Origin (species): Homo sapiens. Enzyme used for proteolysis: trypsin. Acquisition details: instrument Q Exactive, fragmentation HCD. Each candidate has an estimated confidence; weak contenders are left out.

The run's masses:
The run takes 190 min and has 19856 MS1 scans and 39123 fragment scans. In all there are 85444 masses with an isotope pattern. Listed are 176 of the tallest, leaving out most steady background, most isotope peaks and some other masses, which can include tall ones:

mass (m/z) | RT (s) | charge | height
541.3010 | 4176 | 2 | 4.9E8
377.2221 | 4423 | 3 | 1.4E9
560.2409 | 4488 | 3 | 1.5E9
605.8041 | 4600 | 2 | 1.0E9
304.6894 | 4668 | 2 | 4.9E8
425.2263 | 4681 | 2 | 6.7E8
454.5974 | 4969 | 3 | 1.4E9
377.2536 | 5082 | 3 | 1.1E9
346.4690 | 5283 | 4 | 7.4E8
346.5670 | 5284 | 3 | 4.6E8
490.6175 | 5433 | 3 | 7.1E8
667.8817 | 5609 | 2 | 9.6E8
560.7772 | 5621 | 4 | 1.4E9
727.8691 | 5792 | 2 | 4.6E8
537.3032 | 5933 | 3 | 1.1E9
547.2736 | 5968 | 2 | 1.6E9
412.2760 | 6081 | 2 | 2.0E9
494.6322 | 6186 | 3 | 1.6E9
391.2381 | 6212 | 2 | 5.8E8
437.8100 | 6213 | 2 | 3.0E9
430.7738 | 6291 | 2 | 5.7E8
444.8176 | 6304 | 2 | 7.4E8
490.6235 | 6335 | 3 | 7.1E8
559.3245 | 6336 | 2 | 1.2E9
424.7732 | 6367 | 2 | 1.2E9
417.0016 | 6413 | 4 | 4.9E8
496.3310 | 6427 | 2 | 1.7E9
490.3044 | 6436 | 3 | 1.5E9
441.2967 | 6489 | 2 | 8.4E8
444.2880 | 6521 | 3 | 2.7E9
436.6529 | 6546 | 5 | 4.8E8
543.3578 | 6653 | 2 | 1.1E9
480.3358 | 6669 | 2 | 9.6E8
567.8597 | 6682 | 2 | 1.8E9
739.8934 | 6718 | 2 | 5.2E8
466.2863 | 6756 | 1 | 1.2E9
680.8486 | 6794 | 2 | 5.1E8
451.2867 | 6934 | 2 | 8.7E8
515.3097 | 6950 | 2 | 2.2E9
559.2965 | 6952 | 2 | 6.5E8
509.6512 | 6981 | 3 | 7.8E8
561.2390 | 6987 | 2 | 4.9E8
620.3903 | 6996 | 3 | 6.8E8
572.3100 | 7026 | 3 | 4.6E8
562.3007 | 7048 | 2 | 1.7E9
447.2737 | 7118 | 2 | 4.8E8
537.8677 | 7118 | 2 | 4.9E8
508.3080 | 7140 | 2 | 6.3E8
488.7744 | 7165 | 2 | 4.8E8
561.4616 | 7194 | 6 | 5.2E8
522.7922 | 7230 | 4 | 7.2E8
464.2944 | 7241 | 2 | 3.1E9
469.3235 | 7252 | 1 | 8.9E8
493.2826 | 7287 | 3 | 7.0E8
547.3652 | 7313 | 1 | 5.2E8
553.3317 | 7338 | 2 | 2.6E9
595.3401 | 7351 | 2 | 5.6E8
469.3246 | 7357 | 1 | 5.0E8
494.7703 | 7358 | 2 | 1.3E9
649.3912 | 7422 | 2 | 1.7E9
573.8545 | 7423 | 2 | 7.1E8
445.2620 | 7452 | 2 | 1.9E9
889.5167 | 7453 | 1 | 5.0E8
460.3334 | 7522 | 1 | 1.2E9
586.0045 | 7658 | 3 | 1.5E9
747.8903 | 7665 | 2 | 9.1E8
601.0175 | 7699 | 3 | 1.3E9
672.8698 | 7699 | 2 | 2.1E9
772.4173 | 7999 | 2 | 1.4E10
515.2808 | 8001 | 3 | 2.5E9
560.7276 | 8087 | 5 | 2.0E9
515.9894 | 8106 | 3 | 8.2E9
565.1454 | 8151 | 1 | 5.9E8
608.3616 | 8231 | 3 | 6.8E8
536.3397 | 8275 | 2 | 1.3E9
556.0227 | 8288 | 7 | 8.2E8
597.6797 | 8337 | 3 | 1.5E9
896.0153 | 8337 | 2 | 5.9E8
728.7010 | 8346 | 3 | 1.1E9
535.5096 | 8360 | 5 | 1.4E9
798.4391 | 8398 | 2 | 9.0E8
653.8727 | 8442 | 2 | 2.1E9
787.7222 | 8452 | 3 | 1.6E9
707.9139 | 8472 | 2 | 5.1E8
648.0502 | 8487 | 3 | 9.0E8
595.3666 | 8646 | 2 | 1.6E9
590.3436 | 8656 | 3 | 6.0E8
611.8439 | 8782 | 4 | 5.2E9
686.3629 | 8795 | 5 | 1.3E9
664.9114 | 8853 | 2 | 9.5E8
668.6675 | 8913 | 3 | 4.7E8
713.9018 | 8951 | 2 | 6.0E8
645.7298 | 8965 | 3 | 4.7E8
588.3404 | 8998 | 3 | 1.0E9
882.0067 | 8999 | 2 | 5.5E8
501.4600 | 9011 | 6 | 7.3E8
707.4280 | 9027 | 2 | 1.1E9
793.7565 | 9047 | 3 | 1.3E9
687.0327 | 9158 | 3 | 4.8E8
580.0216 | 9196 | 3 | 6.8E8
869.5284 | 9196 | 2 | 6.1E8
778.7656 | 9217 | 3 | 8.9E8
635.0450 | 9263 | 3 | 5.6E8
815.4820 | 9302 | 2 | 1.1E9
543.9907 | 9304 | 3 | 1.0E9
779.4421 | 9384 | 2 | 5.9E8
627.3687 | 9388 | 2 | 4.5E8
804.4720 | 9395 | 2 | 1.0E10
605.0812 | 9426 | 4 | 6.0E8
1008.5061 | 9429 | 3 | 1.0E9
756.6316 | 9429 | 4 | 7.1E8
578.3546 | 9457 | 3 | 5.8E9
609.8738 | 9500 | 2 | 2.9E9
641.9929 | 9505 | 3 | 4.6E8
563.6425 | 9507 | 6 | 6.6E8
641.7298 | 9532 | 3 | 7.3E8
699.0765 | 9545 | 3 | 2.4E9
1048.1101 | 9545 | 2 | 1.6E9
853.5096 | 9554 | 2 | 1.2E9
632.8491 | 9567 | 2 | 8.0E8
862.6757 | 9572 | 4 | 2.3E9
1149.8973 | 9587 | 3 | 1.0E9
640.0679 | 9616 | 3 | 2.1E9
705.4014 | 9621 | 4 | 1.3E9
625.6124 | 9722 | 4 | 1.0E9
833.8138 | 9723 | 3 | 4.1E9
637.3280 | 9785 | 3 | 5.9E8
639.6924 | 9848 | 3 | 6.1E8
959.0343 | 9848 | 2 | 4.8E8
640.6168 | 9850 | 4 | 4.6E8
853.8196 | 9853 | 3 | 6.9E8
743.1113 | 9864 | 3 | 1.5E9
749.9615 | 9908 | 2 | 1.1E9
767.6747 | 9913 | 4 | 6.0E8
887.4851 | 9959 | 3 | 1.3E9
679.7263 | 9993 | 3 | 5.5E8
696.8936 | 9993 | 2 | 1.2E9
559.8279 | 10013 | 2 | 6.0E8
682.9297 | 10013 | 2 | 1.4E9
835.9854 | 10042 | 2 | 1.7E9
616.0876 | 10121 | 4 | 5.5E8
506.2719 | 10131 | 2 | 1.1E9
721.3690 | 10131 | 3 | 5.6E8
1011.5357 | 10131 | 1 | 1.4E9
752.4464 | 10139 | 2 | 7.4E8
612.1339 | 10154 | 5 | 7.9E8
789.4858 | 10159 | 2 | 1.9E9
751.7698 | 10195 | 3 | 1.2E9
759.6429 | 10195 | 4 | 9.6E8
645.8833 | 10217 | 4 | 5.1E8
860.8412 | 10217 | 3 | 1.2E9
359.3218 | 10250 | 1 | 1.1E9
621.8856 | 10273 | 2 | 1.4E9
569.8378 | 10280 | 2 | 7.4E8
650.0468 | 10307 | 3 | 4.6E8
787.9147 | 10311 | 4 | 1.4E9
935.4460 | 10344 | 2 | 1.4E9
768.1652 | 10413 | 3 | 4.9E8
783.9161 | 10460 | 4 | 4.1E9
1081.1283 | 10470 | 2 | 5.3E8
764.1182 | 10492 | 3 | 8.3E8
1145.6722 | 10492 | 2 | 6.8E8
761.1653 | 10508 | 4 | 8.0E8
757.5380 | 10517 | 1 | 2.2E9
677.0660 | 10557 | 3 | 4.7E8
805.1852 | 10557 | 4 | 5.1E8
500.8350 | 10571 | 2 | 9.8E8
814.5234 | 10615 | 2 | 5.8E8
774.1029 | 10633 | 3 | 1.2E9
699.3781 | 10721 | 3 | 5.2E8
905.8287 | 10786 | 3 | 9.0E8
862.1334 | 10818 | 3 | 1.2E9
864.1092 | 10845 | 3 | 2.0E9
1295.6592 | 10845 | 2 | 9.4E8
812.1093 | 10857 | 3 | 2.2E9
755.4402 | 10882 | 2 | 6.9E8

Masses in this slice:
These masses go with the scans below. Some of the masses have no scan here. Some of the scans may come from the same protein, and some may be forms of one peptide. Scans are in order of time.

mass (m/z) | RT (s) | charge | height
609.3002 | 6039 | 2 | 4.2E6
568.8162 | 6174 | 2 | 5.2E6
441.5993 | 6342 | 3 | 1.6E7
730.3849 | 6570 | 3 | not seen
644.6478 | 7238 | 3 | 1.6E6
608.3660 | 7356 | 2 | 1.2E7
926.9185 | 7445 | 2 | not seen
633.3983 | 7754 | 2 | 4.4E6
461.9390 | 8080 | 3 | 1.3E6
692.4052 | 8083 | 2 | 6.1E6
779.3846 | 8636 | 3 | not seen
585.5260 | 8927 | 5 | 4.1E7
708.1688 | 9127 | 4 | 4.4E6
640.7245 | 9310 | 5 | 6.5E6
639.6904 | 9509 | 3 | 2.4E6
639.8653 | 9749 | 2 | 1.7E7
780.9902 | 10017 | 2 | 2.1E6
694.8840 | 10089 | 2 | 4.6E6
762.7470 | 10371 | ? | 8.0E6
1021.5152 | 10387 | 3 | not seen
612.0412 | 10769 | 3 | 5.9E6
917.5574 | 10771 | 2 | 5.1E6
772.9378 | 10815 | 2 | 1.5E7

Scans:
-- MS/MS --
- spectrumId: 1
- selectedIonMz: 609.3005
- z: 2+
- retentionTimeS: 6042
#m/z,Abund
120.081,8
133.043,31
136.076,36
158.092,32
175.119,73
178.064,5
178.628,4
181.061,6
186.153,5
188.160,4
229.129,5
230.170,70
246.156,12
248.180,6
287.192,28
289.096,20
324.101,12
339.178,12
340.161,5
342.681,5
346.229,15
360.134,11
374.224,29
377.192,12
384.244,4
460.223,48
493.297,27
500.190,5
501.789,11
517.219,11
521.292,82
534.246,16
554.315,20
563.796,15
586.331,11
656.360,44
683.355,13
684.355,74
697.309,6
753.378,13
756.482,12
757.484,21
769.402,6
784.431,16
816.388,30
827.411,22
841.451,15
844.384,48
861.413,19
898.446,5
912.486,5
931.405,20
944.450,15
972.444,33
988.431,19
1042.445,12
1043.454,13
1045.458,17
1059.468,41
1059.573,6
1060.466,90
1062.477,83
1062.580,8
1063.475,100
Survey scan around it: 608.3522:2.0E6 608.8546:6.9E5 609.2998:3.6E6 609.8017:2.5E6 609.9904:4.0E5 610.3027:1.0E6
Assigned peaks: 521.292 [b3], 684.355 [b4], 175.119 [y1], 230.170 [whole tag], 844.384 [b5], 656.360 [a4], 136.076 [imm. Y], 972.444 [b6], 158.092 [y1-NH3], 133.043 [imm. C(cam)], 816.388 [a5], 374.224 [b2], 287.192 [b1], 493.297 [a3], 931.405 [y7], 534.246 [y4], 346.229 [a2], 944.450 [a6], 246.156 [y2], 517.219 [y4-NH3], 360.134 [int C(+57.02)QA], 120.081 [imm. F], 697.309 [y5], 229.129 [y2-NH3]
Best hit: (+229.16)-GSFYC(+57.02)QAR
Confidence: 99%
From: Fibulin-2 (FBLN2, P98095)

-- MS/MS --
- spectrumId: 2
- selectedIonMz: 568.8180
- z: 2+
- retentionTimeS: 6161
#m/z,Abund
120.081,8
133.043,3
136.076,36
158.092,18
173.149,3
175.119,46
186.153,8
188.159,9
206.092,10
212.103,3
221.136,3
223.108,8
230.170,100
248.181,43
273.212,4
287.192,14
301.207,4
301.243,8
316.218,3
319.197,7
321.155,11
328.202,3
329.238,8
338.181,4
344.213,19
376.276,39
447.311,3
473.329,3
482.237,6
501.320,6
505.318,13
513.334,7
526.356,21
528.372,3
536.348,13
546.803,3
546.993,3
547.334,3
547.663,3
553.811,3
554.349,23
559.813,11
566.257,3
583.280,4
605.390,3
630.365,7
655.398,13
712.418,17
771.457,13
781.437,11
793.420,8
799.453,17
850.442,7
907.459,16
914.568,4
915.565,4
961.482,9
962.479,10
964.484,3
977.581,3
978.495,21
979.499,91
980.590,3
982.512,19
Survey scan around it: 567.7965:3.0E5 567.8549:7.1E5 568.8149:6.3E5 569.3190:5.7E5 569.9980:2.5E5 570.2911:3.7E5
Assigned peaks: 230.170 [whole tag], 175.119 [y1], 136.076 [imm. Y], 554.349 [b4], 526.356 [a4], 344.213 [b2], 158.092 [y1-NH3], 799.453 [b7], 712.418 [b6], 287.192 [b1], 771.457 [a7], 655.398 [b5], 559.813 [parent-H2O²⁺], 321.155 [y2-NH3], 781.437 [b7-H2O], 793.420 [y7], 850.442 [y8], 482.237 [y4], 338.181 [y2], 583.280 [y5], 316.218 [a2], 566.257 [y5-NH3]
Best hit: (+229.16)-GGPLTGSYR
Confidence: 99%
From: Carbonic anhydrase 13 (CA13, Q8N1Q1)

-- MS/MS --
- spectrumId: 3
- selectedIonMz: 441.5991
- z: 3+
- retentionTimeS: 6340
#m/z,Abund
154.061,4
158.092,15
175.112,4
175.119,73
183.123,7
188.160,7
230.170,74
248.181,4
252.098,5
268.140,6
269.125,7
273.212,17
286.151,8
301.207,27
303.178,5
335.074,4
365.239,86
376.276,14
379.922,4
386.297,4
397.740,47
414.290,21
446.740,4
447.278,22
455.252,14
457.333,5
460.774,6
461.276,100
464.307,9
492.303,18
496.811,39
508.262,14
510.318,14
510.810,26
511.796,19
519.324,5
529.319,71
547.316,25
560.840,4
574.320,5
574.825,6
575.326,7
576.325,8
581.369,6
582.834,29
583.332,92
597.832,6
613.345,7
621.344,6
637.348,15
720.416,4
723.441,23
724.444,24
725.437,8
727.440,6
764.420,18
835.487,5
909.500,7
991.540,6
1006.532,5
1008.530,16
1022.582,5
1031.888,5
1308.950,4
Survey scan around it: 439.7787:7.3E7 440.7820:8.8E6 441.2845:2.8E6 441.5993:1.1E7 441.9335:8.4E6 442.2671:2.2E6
Assigned peaks: nothing assigned
Best hit: unassigned

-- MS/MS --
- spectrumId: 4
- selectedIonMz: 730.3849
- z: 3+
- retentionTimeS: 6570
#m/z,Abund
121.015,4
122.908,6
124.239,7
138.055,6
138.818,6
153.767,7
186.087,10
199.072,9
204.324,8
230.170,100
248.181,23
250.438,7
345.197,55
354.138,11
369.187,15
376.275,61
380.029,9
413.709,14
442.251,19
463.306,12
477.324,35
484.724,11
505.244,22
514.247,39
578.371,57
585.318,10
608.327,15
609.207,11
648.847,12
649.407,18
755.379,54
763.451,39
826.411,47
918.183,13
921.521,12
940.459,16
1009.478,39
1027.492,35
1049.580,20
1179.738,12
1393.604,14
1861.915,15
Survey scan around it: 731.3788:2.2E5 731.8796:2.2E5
Assigned peaks: 230.170 [whole tag], 376.275 [y1], 578.371 [y3], 345.197 [b1], 755.379 [b5], 826.411 [b6], 1009.478 [b8-H2O], 763.451 [y5], 1027.492 [b8], 477.324 [y2], 1049.580 [y8], 442.251 [b2], 649.407 [y4], 940.459 [b7], 608.327 [b4-H2O], 921.521 [y7], 186.087 [int AN]
Best hit: (+229.16)-DPPSEANSIQSANATTK(+229.16)
Confidence: 99%
From: RING1 and YY1-binding protein (RYBP, Q8N488)

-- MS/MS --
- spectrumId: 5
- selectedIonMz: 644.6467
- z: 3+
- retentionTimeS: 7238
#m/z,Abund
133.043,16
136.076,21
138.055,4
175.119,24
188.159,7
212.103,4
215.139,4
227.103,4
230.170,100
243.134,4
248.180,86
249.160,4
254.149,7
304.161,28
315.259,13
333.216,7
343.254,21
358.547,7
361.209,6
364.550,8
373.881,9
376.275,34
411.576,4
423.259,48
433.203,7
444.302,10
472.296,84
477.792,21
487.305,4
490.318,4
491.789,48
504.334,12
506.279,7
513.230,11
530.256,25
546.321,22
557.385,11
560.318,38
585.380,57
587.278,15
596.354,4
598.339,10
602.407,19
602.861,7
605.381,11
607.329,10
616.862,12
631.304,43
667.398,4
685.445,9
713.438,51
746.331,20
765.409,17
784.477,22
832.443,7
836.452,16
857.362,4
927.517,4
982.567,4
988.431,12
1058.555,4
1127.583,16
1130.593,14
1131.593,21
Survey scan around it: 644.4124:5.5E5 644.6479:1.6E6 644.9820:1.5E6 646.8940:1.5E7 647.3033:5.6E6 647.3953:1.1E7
Assigned peaks: 230.170 [whole tag], 472.296 [b2], 585.380 [b3], 713.438 [b4], 631.304 [y5], 304.161 [y2], 530.256 [y4], 175.119 [y1], 784.477 [b5], 343.254 [b1], 746.331 [y6], 133.043 [imm. C(cam)], 315.259 [a1], 988.431 [y8], 513.230 [y4-NH3], 557.385 [a3], 444.302 [a2], 685.445 [a4], 433.203 [y3], 857.362 [y7-NH3], 1058.555 [b7]
Best hit: (+229.16)-IELQAC(+57.02)NQDTPEER
Confidence: 99%
From: Insulin receptor (INSR, P06213)

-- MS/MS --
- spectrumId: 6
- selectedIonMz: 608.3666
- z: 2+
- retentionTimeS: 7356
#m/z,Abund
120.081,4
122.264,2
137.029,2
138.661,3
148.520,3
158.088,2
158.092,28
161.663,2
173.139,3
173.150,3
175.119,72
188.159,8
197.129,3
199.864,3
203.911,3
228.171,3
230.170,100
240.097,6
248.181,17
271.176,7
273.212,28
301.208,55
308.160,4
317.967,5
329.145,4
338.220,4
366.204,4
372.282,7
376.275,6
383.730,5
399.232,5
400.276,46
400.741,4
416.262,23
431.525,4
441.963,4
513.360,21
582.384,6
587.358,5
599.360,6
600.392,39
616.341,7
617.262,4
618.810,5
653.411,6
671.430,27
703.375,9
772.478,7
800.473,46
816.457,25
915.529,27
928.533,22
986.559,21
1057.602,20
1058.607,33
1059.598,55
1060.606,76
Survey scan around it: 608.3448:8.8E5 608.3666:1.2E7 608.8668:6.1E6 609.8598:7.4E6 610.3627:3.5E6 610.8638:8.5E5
Assigned peaks: 230.170 [whole tag], 175.119 [y1], 301.208 [b1], 800.473 [b6], 400.276 [b2], 600.392 [b4], 273.212 [a1], 158.092 [y1-NH3], 671.430 [b5], 915.529 [y8], 816.457 [y7], 416.262 [y3], 928.533 [b7], 513.360 [b3], 703.375 [y6], 616.341 [y5], 271.176 [y2-NH3], 772.478 [a6], 372.282 [a2], 582.384 [b4-H2O], 599.360 [parent-H2O²⁺], 399.232 [y3-NH3], 329.145 [int AEQ]
Best hit: (+229.16)-AVLSAEQLR
Confidence: 99%
From: Serpin H1 (SERPINH1, P50454)

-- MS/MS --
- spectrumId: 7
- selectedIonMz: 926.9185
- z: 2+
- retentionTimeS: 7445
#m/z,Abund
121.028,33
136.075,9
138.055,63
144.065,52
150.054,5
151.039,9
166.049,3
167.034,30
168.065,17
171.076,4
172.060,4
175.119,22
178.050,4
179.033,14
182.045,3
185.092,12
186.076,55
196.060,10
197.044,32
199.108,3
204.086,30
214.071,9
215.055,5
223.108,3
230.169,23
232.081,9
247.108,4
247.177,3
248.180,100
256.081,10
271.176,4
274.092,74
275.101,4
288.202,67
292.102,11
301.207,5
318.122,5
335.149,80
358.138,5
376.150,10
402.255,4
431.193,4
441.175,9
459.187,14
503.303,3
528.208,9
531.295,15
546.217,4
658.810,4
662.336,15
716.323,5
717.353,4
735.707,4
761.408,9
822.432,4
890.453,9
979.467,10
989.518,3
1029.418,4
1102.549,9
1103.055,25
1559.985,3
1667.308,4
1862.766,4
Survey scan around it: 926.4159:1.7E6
Assigned peaks: nothing assigned
Best hit: unknown

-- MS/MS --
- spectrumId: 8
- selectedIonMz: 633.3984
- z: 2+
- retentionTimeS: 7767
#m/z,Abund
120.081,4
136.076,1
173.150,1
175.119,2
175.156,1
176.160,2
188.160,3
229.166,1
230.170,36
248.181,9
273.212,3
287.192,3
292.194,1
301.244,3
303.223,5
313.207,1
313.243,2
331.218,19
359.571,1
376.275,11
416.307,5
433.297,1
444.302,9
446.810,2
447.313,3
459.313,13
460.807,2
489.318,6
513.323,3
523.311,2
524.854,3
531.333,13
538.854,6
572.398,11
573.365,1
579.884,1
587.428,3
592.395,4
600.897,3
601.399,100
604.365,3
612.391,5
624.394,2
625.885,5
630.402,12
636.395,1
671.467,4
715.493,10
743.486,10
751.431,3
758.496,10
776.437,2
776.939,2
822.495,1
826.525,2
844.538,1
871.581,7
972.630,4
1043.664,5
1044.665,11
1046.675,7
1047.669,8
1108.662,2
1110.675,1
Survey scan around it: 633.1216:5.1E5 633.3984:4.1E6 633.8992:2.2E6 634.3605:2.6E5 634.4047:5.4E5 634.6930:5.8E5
Assigned peaks: 601.399 [parent-CH4SO²⁺], 230.170 [whole tag], 331.218 [b1], 531.333 [b3], 459.313 [y2-CH4SO], 630.402 [b4], 376.275 [y1], 572.398 [y3-CH4SO], 758.496 [y5-CH4SO], 715.493 [a5], 743.486 [b5], 444.302 [b2], 871.581 [y6-CH4SO], 612.391 [b4-H2O], 416.307 [a2], 303.223 [a1], 671.467 [y4-CH4SO], 513.323 [b3-H2O], 826.525 [b6-CH4SO], 523.311 [y2], 624.394 [parent-H2O²⁺], 822.495 [y5], 636.395 [y3]
Best hit: (+229.16)-TISVIM(+15.99)K(+229.16)
Confidence: 99%
From: Sulfide:quinone oxidoreductase, mitochondrial (SQOR, Q9Y6N5)

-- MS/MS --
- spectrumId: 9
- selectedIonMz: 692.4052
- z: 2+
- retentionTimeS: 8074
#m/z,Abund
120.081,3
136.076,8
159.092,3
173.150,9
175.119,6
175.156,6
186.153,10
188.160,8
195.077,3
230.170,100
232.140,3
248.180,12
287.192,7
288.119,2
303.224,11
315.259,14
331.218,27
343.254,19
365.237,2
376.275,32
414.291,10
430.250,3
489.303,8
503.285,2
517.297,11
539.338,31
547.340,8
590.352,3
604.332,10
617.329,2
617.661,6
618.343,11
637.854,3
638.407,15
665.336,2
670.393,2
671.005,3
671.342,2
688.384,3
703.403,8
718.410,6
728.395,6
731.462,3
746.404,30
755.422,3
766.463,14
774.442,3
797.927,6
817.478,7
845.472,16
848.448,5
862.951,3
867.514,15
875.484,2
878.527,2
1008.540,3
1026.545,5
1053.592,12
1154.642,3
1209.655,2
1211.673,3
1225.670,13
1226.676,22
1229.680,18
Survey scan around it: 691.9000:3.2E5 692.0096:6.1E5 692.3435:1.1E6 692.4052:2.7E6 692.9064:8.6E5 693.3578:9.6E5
Assigned peaks: 230.170 [whole tag], 376.275 [y1], 539.338 [y2], 746.404 [b4], 331.218 [b1], 845.472 [b5], 867.514 [y5], 638.407 [y3], 766.463 [y4], 1053.592 [y6], 618.343 [b3], 517.297 [b2], 303.224 [a1], 489.303 [a2], 136.076 [imm. Y], 817.478 [a5], 718.410 [a4], 728.395 [b4-H2O], 1008.540 [b6], 159.092 [imm. W], 590.352 [a3]
Best hit: (+229.16)-TWTQVYK(+229.16)
Confidence: 99%
From: DNA topoisomerase 2-beta (TOP2B, Q02880)

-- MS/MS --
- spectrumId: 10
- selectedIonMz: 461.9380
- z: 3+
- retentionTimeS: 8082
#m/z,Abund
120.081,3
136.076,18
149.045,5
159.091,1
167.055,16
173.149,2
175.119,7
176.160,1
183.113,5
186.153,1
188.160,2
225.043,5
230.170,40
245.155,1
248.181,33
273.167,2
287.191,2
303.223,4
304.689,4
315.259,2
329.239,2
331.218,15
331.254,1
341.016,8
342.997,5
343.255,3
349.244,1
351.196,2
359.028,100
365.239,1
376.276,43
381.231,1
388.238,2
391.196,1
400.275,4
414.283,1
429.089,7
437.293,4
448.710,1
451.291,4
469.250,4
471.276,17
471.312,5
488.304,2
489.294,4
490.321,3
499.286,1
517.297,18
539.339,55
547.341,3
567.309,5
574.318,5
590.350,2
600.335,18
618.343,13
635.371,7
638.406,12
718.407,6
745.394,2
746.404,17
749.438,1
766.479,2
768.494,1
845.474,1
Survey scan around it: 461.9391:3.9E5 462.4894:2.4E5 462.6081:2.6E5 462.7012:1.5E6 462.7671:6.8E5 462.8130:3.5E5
The same neutral mass as scan 9, at another charge and at about the same time. The peaks in common include that scan's b1, b2, b3, b4, b5, y1, y2 and y3.
Assigned peaks: 539.339 [y2], 376.276 [y1], 230.170 [whole tag], 600.335 [b3-H2O], 136.076 [imm. Y], 517.297 [b2], 746.404 [b4], 331.218 [b1], 618.343 [b3], 638.406 [y3], 718.407 [a4], 303.223 [a1], 590.350 [a3], 159.091 [imm. W], 499.286 [b2-H2O], 845.474 [b5], 391.196 [int QVY], 749.438 [y4-NH3]
Best hit: (+229.16)-TWTQVYK(+229.16)
Confidence: 99%
From: DNA topoisomerase 2-beta (TOP2B, Q02880)

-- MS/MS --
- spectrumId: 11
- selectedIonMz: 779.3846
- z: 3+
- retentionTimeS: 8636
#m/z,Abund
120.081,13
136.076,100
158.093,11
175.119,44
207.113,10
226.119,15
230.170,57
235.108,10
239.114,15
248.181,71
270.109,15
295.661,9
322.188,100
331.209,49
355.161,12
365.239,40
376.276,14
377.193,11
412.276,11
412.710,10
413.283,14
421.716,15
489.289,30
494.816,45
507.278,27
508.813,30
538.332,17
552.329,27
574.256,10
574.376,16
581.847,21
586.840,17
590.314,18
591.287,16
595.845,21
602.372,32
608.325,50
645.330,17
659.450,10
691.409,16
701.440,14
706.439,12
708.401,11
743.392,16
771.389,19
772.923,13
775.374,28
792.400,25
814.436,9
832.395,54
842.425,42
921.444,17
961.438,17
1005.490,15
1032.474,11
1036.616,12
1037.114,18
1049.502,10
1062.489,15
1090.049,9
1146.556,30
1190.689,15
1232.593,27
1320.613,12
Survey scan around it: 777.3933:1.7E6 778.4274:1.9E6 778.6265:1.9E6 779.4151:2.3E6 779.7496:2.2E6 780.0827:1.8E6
Assigned peaks: 136.076 [imm. Y], 322.188 [y2], 230.170 [whole tag], 832.395 [y8], 608.325 [b3], 175.119 [y1], 842.425 [b5], 365.239 [a1], 775.374 [y7], 1232.593 [y12], 507.278 [b2], 771.389 [b4], 590.314 [b3-H2O], 961.438 [y9], 743.392 [a4], 591.287 [y5], 1062.489 [y10], 1005.490 [b6], 270.109 [int PGD], 120.081 [imm. F], 158.093 [y1-NH3], 207.113 [int YA-CO], 235.108 [int YA], 814.436 [a5]
Best hit: (+229.16)-YNTYAYVGLTEGPSPGDFR
Confidence: 99%
From: Pulmonary surfactant-associated protein A1 (SFTPA1, Q8IWL2) (or a close relative)

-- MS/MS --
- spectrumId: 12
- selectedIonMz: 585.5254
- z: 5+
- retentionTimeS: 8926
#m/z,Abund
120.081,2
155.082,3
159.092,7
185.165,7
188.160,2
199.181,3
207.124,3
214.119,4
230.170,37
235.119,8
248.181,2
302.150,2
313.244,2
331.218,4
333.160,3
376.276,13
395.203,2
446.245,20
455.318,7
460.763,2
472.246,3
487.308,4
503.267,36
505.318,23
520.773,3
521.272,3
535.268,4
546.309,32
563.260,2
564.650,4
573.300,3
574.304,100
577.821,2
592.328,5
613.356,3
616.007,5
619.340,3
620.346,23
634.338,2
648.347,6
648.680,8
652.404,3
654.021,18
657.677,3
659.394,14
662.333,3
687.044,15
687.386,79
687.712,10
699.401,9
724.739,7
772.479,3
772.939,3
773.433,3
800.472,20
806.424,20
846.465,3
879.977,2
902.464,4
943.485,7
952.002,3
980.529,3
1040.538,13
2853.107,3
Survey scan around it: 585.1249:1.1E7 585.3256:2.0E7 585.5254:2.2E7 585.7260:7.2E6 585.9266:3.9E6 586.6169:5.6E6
Assigned peaks: 574.304 [b4], 687.386 [b5], 230.170 [whole tag], 503.267 [b3], 546.309 [a4], 620.346 [y3], 505.318 [y2], 800.472 [b6], 806.424 [y4], 446.245 [b2], 659.394 [a5], 376.276 [y1], 1040.538 [y6], 699.401 [y7²⁺], 235.119 [int PH], 943.485 [y5], 159.092 [imm. W], 455.318 [int K(+229.16)P], 214.119 [int VN], 564.650 [y9³⁺], 487.308 [y2-H2O], 331.218 [b1], 846.465 [y9²⁺], 772.479 [a6], 521.272 [y6²⁺ isotope], 772.939 [y8²⁺], 520.773 [y6²⁺], 472.246 [y5²⁺], 207.124 [int PH-CO], 652.404 [int FFK(+229.16)], 120.081 [imm. F], 395.203 [y4-NH3²⁺]
Best hit: (+229.16)-TDGALLVNAM(+15.99)FFK(+229.16)PHWDEK(+229.16) picked at isotope +1
Confidence: 85%
From: Serpin H1 (SERPINH1, P50454)

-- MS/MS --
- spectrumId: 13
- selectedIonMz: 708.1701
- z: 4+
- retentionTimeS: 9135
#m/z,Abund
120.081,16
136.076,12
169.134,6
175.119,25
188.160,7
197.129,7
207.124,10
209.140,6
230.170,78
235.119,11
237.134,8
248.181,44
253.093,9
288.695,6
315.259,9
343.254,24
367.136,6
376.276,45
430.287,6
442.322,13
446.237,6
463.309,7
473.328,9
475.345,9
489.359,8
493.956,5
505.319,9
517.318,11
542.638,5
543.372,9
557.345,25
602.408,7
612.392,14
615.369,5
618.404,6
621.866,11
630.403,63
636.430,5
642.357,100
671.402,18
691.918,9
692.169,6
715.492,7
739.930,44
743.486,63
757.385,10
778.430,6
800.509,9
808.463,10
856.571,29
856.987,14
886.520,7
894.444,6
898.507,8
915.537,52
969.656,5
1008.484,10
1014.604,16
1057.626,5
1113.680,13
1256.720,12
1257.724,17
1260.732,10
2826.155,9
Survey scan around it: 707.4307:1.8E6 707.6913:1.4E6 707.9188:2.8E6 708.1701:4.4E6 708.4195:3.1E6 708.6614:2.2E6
Assigned peaks: 230.170 [whole tag], 743.486 [b5], 630.403 [b4], 376.276 [y1], 739.930 [y10²⁺], 856.571 [b6], 557.345 [y7²⁺], 343.254 [b1], 671.402 [y9²⁺], 856.987 [y12²⁺], 612.392 [b4-H2O], 1113.680 [y7], 235.119 [int PH], 517.318 [b3], 621.866 [y8²⁺], 808.463 [y11²⁺], 207.124 [int PH-CO], 691.918 [parent-CH4SO⁴⁺], 315.259 [a1], 505.319 [y2], 237.134 [int HV], 602.408 [a4], 715.492 [a5], 886.520 [y5-NH3], 692.169 [parent-CH4SO⁴⁺ isotope], 209.140 [int HV-CO], 618.404 [y3], 430.287 [b2], 969.656 [b7]
Best hit: (+229.16)-LSSLIILM(+15.99)PHHVEPLERLEK(+229.16) picked at isotope +1
Confidence: 99%
From: Serpin H1 (SERPINH1, P50454)

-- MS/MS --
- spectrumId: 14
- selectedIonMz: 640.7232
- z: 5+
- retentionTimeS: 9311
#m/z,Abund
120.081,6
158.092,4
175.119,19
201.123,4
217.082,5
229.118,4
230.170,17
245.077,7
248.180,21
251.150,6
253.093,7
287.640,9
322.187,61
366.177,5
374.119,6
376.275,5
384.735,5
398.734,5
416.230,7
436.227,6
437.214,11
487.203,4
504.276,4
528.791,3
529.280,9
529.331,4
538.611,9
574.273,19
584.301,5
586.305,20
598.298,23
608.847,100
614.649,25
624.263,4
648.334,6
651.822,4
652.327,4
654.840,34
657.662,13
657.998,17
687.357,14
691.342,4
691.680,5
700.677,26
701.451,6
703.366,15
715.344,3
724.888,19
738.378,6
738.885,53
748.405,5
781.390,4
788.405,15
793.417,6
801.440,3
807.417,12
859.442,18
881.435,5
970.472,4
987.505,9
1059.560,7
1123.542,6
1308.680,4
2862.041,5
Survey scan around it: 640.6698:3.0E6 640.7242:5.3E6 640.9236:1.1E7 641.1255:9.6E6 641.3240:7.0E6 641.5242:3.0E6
Assigned peaks: 322.187 [y2], 738.885 [b13²⁺], 654.840 [b11²⁺], 700.677 [b18³⁺], 614.649 [b16³⁺], 598.298 [b10²⁺], 586.305 [b4], 175.119 [y1], 574.273 [y4], 859.442 [y7], 230.170 [whole tag], 657.998 [b17³⁺ isotope], 703.366 [b12²⁺], 788.405 [y6], 687.357 [y5], 657.662 [b17³⁺], 807.417 [b14²⁺], 437.214 [y3], 529.280 [b3], 538.611 [b14³⁺], 987.505 [y8], 287.640 [y4²⁺], 416.230 [b2], 245.077 [int DE], 253.093 [int HD], 436.227 [b6²⁺], 120.081 [imm. F], 251.150 [int HL], 738.378 [b19³⁺], 374.119 [int DEE], 366.177 [int HLD], 217.082 [int DE-CO], 229.118 [int LD], 158.092 [y1-NH3], 1308.680 [b11], 970.472 [y8-NH3], 487.203 [int LDEE], 201.123 [int LD-CO], 715.344 [b5]
Best hit: (+229.16)-GEP(+15.99)GERGPP(+15.99)GLPAHLDEELQATLHDFR
Confidence: 70%
From: Pulmonary surfactant-associated protein A1 (SFTPA1, Q8IWL2), if the peptide is right

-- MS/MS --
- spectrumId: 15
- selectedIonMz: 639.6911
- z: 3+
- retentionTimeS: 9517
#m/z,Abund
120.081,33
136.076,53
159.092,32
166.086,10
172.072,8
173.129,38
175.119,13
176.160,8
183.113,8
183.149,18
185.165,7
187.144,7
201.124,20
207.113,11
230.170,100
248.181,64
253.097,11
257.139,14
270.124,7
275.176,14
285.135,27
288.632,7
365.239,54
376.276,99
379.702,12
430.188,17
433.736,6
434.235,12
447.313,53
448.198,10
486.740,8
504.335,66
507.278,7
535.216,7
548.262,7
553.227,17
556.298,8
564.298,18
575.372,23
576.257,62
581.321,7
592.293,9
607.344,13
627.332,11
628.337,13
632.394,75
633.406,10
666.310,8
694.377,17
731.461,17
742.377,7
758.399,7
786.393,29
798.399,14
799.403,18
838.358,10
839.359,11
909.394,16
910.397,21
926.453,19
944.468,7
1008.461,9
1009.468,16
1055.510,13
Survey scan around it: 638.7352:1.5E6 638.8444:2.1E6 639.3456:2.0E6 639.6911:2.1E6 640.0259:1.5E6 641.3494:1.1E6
Assigned peaks: 230.170 [whole tag], 376.276 [y1], 632.394 [y5], 504.335 [y3], 576.257 [b4], 447.313 [y2], 136.076 [imm. Y], 120.081 [imm. F], 159.092 [imm. W], 786.393 [b6], 285.135 [b2], 575.372 [y4], 731.461 [y6], 430.188 [b3-H2O], 257.139 [a2], 1055.510 [b8-H2O], 448.198 [b3], 486.740 [b7²⁺], 288.632 [b4²⁺], 758.399 [a6], 548.262 [a4]
Best hit: HFYQPIWTLVGAGAK(+229.16)
Confidence: 99%
From: Sulfide:quinone oxidoreductase, mitochondrial (SQOR, Q9Y6N5)

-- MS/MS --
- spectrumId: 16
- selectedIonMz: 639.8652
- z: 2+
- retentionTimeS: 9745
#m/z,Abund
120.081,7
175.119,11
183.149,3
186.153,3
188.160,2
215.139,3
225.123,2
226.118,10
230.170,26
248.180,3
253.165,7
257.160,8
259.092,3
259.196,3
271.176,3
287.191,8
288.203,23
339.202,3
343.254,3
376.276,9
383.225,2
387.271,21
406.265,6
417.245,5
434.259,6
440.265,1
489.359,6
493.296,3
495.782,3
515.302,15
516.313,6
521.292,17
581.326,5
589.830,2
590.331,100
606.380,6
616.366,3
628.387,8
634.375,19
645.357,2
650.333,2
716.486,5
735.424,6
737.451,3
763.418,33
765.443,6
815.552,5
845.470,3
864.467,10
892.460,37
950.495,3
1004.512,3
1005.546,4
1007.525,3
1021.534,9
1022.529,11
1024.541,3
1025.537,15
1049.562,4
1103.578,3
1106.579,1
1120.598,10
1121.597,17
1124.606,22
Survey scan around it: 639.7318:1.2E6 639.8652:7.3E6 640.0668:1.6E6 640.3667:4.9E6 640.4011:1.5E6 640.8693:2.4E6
Assigned peaks: 892.460 [b6], 763.418 [b5], 230.170 [whole tag], 387.271 [y3], 634.375 [b4], 521.292 [b3], 864.467 [a6], 287.191 [b1], 257.160 [y2-NH3], 120.081 [imm. F], 735.424 [a5], 406.265 [a2], 516.313 [y4], 434.259 [b2], 606.380 [a4], 581.326 [b8²⁺], 1005.546 [b7], 845.470 [y7], 493.296 [a3], 616.366 [b4-H2O], 259.196 [a1], 645.357 [y5]
Best hit: (+229.16)-GFSLEELRV
Confidence: 99%
From: Large ribosomal subunit protein eL13 (RPL13, P26373)

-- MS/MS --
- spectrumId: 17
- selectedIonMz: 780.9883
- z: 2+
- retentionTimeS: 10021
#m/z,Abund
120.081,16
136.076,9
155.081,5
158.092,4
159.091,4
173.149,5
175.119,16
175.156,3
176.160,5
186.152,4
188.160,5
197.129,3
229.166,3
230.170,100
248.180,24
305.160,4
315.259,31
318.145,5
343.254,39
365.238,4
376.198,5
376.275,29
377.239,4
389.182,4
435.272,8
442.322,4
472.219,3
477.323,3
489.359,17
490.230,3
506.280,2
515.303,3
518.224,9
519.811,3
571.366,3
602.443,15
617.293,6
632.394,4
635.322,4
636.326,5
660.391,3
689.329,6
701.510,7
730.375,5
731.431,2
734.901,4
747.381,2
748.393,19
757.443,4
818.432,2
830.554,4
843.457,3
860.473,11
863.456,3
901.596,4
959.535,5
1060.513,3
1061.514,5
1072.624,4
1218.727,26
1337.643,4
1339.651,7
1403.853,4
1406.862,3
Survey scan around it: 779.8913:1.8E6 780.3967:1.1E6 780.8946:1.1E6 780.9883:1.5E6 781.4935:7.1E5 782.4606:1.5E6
Assigned peaks: 230.170 [whole tag], 343.254 [b1], 315.259 [a1], 376.275 [y1], 1218.727 [y9], 489.359 [y2], 602.443 [y3], 860.473 [b6], 518.224 [int PGYAE], 136.076 [imm. Y], 701.510 [y4], 617.293 [int PGYAEV], 959.535 [b7], 318.145 [int PGY], 901.596 [y6], 632.394 [a4], 830.554 [y5], 1072.624 [b8], 389.182 [int PGYA], 660.391 [b4], 731.431 [b5]
Best hit: (+229.16)-LPGYAEVLLK(+229.16)
Confidence: 99%
From: Dual E2 ubiquitin-conjugating enzyme/E3 ubiquitin-protein ligase BIRC6 (BIRC6, Q9NR09)

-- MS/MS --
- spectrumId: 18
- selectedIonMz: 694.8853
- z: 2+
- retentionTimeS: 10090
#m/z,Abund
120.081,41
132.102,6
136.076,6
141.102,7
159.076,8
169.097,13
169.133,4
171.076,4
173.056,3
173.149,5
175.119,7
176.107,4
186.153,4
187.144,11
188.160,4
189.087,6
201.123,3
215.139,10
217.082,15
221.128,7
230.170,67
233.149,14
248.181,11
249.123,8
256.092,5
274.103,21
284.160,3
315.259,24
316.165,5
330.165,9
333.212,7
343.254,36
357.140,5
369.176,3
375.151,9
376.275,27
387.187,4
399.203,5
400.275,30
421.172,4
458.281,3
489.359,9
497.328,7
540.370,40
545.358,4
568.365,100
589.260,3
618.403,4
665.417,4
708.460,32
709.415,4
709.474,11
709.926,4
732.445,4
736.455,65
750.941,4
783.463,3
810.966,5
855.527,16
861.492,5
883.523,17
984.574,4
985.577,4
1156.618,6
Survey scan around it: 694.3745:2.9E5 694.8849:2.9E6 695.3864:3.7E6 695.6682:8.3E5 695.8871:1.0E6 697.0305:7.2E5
Assigned peaks: 568.365 [b4], 230.170 [whole tag], 736.455 [b6], 120.081 [imm. F], 540.370 [a4], 343.254 [b1], 708.460 [a6], 400.275 [b2], 315.259 [a1], 274.103 [int TGD], 883.523 [b7], 855.527 [a7], 217.082 [int DT], 233.149 [y2], 169.097 [int PA], 215.139 [y2-H2O], 375.151 [int TGDT], 330.165 [y3-H2O], 249.123 [int FT], 159.076 [int TG], 141.102 [int PA-CO], 221.128 [int FT-CO], 497.328 [b3], 1156.618 [b10], 189.087 [int DT-CO], 132.102 [y1], 256.092 [int TGD-H2O], 316.165 [int PAF], 665.417 [b5], 985.577 [b8 isotope], 984.574 [b8], 421.172 [int FTGD], 387.187 [y4-H2O], 173.056 [int GD], 589.260 [int PAFTGD]
Best hit: (+229.16)-IGPAPAFTGDTI
Confidence: 99%
From: Fibulin-2 (FBLN2, P98095)

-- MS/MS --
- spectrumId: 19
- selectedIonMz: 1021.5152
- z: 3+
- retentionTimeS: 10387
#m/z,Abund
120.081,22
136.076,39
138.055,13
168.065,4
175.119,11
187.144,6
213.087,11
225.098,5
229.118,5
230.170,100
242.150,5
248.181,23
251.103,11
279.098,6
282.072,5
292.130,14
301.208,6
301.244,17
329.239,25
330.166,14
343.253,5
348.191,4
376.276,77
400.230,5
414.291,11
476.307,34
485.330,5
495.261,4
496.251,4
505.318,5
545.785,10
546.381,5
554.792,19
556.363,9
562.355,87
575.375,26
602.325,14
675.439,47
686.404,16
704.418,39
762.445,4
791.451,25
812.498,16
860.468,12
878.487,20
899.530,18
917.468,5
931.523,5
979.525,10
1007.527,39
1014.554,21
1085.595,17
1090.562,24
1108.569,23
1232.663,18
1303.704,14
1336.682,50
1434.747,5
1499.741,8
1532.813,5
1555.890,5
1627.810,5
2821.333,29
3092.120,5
Assigned peaks: 230.170 [whole tag], 562.355 [y2], 376.276 [y1], 1336.682 [b10], 675.439 [y3], 704.418 [b4], 136.076 [imm. Y], 1007.527 [b7], 476.307 [b2], 575.375 [b3], 791.451 [b5], 329.239 [b1], 1090.562 [b8-H2O], 1108.569 [b8], 120.081 [imm. F], 1014.554 [y6], 878.487 [b6], 1232.663 [y8], 899.530 [y5], 301.244 [a1], 1085.595 [y7], 686.404 [b4-H2O], 812.498 [y4], 292.130 [int YQ], 330.166 [int TLD], 1303.704 [y9], 860.468 [b6-H2O], 251.103 [int DY-CO], 979.525 [a7], 1499.741 [b11], 279.098 [int DY], 229.118 [int VE], 1627.810 [b12], 1434.747 [y10], 225.098 [int SH]
Best hit: (+229.16)-VFVESSETLDYQMAFADSHLWK(+229.16) picked at isotope +1
Confidence: 98%
From: Ubiquitin carboxyl-terminal hydrolase 47 (USP47, Q96K76)

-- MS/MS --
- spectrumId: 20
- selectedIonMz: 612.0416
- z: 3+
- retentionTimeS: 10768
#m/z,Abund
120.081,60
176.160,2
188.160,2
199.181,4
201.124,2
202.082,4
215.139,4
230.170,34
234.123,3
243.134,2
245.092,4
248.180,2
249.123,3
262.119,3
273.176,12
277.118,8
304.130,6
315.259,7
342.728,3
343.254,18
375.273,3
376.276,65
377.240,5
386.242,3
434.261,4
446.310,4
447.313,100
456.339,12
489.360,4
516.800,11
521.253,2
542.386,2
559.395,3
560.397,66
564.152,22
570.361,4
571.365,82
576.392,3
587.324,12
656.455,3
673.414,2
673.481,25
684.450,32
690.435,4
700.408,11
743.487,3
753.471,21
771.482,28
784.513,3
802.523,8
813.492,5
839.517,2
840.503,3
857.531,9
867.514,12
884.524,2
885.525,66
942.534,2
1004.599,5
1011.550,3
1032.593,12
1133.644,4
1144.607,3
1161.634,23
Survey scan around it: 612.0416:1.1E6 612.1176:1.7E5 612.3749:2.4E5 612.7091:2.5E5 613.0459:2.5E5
Assigned peaks: 447.313 [y2], 571.365 [b3], 560.397 [y3], 885.525 [b6], 376.276 [y1], 120.081 [imm. F], 230.170 [whole tag], 684.450 [b4], 771.482 [b5], 673.481 [y4], 1161.634 [b8], 753.471 [b5-H2O], 343.254 [b1], 1032.593 [b7], 867.514 [b6-H2O], 456.339 [b2], 857.531 [a6], 802.523 [y5], 277.118 [int FE], 315.259 [a1], 1004.599 [a7], 1133.644 [y8-NH3], 202.082 [int SN], 215.139 [int EI-CO], 234.123 [int NF-CO], 249.123 [int FE-CO], 1144.607 [b8-NH3], 262.119 [int NF], 784.513 [y5-H2O], 743.487 [a5], 656.455 [y4-NH3], 243.134 [int EI], 201.124 [int LS], 542.386 [y3-H2O]
Best hit: (+229.16)-ILDLSNFEILAK(+229.16)
Confidence: 99%
From: Dual E2 ubiquitin-conjugating enzyme/E3 ubiquitin-protein ligase BIRC6 (BIRC6, Q9NR09)

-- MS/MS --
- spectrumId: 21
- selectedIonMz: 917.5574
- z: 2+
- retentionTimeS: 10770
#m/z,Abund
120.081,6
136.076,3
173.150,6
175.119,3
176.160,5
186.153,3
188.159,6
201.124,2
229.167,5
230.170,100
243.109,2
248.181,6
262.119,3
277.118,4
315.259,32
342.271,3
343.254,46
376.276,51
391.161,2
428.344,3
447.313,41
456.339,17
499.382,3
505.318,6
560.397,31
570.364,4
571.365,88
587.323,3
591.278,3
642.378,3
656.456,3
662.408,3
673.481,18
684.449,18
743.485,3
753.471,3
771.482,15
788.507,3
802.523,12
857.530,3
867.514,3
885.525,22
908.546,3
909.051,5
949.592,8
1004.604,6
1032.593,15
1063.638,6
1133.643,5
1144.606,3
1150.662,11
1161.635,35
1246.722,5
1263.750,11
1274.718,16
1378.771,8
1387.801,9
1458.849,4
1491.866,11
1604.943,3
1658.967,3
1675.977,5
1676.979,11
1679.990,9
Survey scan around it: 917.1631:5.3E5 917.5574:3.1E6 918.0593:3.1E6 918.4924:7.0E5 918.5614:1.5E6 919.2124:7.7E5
Same neutral mass as scan 20, in a different charge state and at about the same time. Shared peaks include scan 20's b6, b7, b8, y1, y2, y3, y4 and y5.
Assigned peaks: 230.170 [whole tag], 571.365 [b3], 376.276 [y1], 343.254 [b1], 447.313 [y2], 1161.635 [b8], 315.259 [a1], 560.397 [y3], 885.525 [b6], 673.481 [y4], 684.449 [b4], 456.339 [b2], 1274.718 [b9], 771.482 [b5], 1032.593 [b7], 802.523 [y5], 1263.750 [y9], 1150.662 [y8], 1491.866 [y11], 1387.801 [b10], 1378.771 [y10], 949.592 [y6], 120.081 [imm. F], 1004.604 [a7], 1063.638 [y7], 909.051 [parent-NH3²⁺], 1133.643 [y8-NH3], 1246.722 [y9-NH3], 1458.849 [b11], 277.118 [int FE], 857.530 [a6], 908.546 [parent-H2O²⁺], 1144.606 [b8-NH3], 428.344 [a2], 867.514 [b6-H2O], 262.119 [int NF], 743.485 [a5], 656.456 [y4-NH3], 753.471 [b5-H2O], 391.161 [int NFE], 201.124 [int LS]
Best hit: (+229.16)-ILDLSNFEILAK(+229.16)
Confidence: 99%
From: Dual E2 ubiquitin-conjugating enzyme/E3 ubiquitin-protein ligase BIRC6 (BIRC6, Q9NR09)

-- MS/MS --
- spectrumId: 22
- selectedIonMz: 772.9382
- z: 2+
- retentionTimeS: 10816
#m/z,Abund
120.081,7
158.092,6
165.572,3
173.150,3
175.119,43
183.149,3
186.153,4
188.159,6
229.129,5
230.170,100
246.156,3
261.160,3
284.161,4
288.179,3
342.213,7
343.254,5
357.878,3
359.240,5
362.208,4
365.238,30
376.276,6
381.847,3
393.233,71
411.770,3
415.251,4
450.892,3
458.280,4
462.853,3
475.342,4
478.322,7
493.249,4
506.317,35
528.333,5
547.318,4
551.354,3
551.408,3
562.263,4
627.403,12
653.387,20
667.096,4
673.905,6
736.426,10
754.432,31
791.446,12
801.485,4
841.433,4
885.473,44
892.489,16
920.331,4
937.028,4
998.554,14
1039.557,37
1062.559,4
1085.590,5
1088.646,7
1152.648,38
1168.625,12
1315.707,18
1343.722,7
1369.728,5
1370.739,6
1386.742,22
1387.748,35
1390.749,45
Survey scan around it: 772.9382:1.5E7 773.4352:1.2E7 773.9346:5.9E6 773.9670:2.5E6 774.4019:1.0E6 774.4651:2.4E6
Assigned peaks: 230.170 [whole tag], 393.233 [b1], 885.473 [b5], 175.119 [y1], 1152.648 [y10], 1039.557 [y9], 506.317 [b2], 754.432 [b4], 365.238 [a1], 653.387 [b3], 892.489 [y8], 998.554 [b6], 791.446 [y7], 1168.625 [b8-H2O], 736.426 [b4-H2O], 342.213 [y3-NH3], 120.081 [imm. F], 478.322 [a2], 158.092 [y1-NH3], 1085.590 [b7], 359.240 [y3], 229.129 [y2-NH3], 362.208 [int IFT], 547.318 [y5], 493.249 [int IFTM], 415.251 [int LSTL], 261.160 [int IF], 246.156 [y2]
Best hit: (+229.16)-YIFTMLSTLAR
Confidence: 99%
From: DNA topoisomerase 2-beta (TOP2B, Q02880)

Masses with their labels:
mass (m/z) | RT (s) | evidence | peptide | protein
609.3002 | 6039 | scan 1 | (+229.16)-GSFYC(+57.02)QAR | FBLN2
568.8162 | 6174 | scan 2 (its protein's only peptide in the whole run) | (+229.16)-GGPLTGSYR | CA13 (rests on one peptide)
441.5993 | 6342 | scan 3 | unlabelled | -
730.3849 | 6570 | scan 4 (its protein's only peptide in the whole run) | (+229.16)-DPPSEANSIQSANATTK(+229.16) | RYBP (rests on one peptide)
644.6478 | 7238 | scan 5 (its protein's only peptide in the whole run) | (+229.16)-IELQAC(+57.02)NQDTPEER | INSR (rests on one peptide)
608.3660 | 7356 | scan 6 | (+229.16)-AVLSAEQLR | SERPINH1
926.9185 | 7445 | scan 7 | unlabelled | -
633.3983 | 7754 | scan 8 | (+229.16)-TISVIM(+15.99)K(+229.16) | SQOR
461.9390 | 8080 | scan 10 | (+229.16)-TWTQVYK(+229.16) | TOP2B
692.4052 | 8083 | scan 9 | (+229.16)-TWTQVYK(+229.16) | TOP2B
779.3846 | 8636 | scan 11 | (+229.16)-YNTYAYVGLTEGPSPGDFR | SFTPA1 (or a close relative)
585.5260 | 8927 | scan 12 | (+229.16)-TDGALLVNAM(+15.99)FFK(+229.16)PHWDEK(+229.16) picked at isotope +1 | SERPINH1
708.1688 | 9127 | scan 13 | (+229.16)-LSSLIILM(+15.99)PHHVEPLERLEK(+229.16) picked at isotope +1 | SERPINH1
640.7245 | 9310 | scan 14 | (+229.16)-GEP(+15.99)GERGPP(+15.99)GLPAHLDEELQATLHDFR (uncertain) | SFTPA1, if the peptide is right
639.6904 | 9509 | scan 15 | HFYQPIWTLVGAGAK(+229.16) | SQOR
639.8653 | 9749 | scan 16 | (+229.16)-GFSLEELRV | RPL13
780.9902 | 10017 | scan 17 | (+229.16)-LPGYAEVLLK(+229.16) | BIRC6
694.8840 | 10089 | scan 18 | (+229.16)-IGPAPAFTGDTI | FBLN2
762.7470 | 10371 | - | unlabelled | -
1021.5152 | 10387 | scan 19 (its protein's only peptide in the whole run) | (+229.16)-VFVESSETLDYQMAFADSHLWK(+229.16) picked at isotope +1 | USP47 (rests on one peptide)
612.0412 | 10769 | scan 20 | (+229.16)-ILDLSNFEILAK(+229.16) | BIRC6
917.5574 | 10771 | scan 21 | (+229.16)-ILDLSNFEILAK(+229.16) | BIRC6
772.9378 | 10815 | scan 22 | (+229.16)-YIFTMLSTLAR | TOP2B

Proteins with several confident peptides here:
- Scans 1 and 18: 2 peptides of Fibulin-2 (FBLN2, P98095). These scans cover residues 786-793 and 1106-1117 of its 1184 residues.
- Scans 6, 12 and 13: 3 peptides of Serpin H1 (SERPINH1, P50454). These scans cover residues 95-103, 195-213 and 264-283 of its 418 residues.
- Scans 8 and 15: 2 peptides of Sulfide:quinone oxidoreductase, mitochondrial (SQOR, Q9Y6N5). These scans cover residues 80-94 and 359-365 of its 450 residues.
- Scans 9, 10 and 22: 2 peptides of DNA topoisomerase 2-beta (TOP2B, Q02880). These scans cover residues 826-836 and 951-957 of its 1626 residues.
- Scans 17, 20 and 21: 2 peptides of Dual E2 ubiquitin-conjugating enzyme/E3 ubiquitin-protein ligase BIRC6 (BIRC6, Q9NR09). These scans cover residues 914-925 and 4167-4176 of its 4857 residues.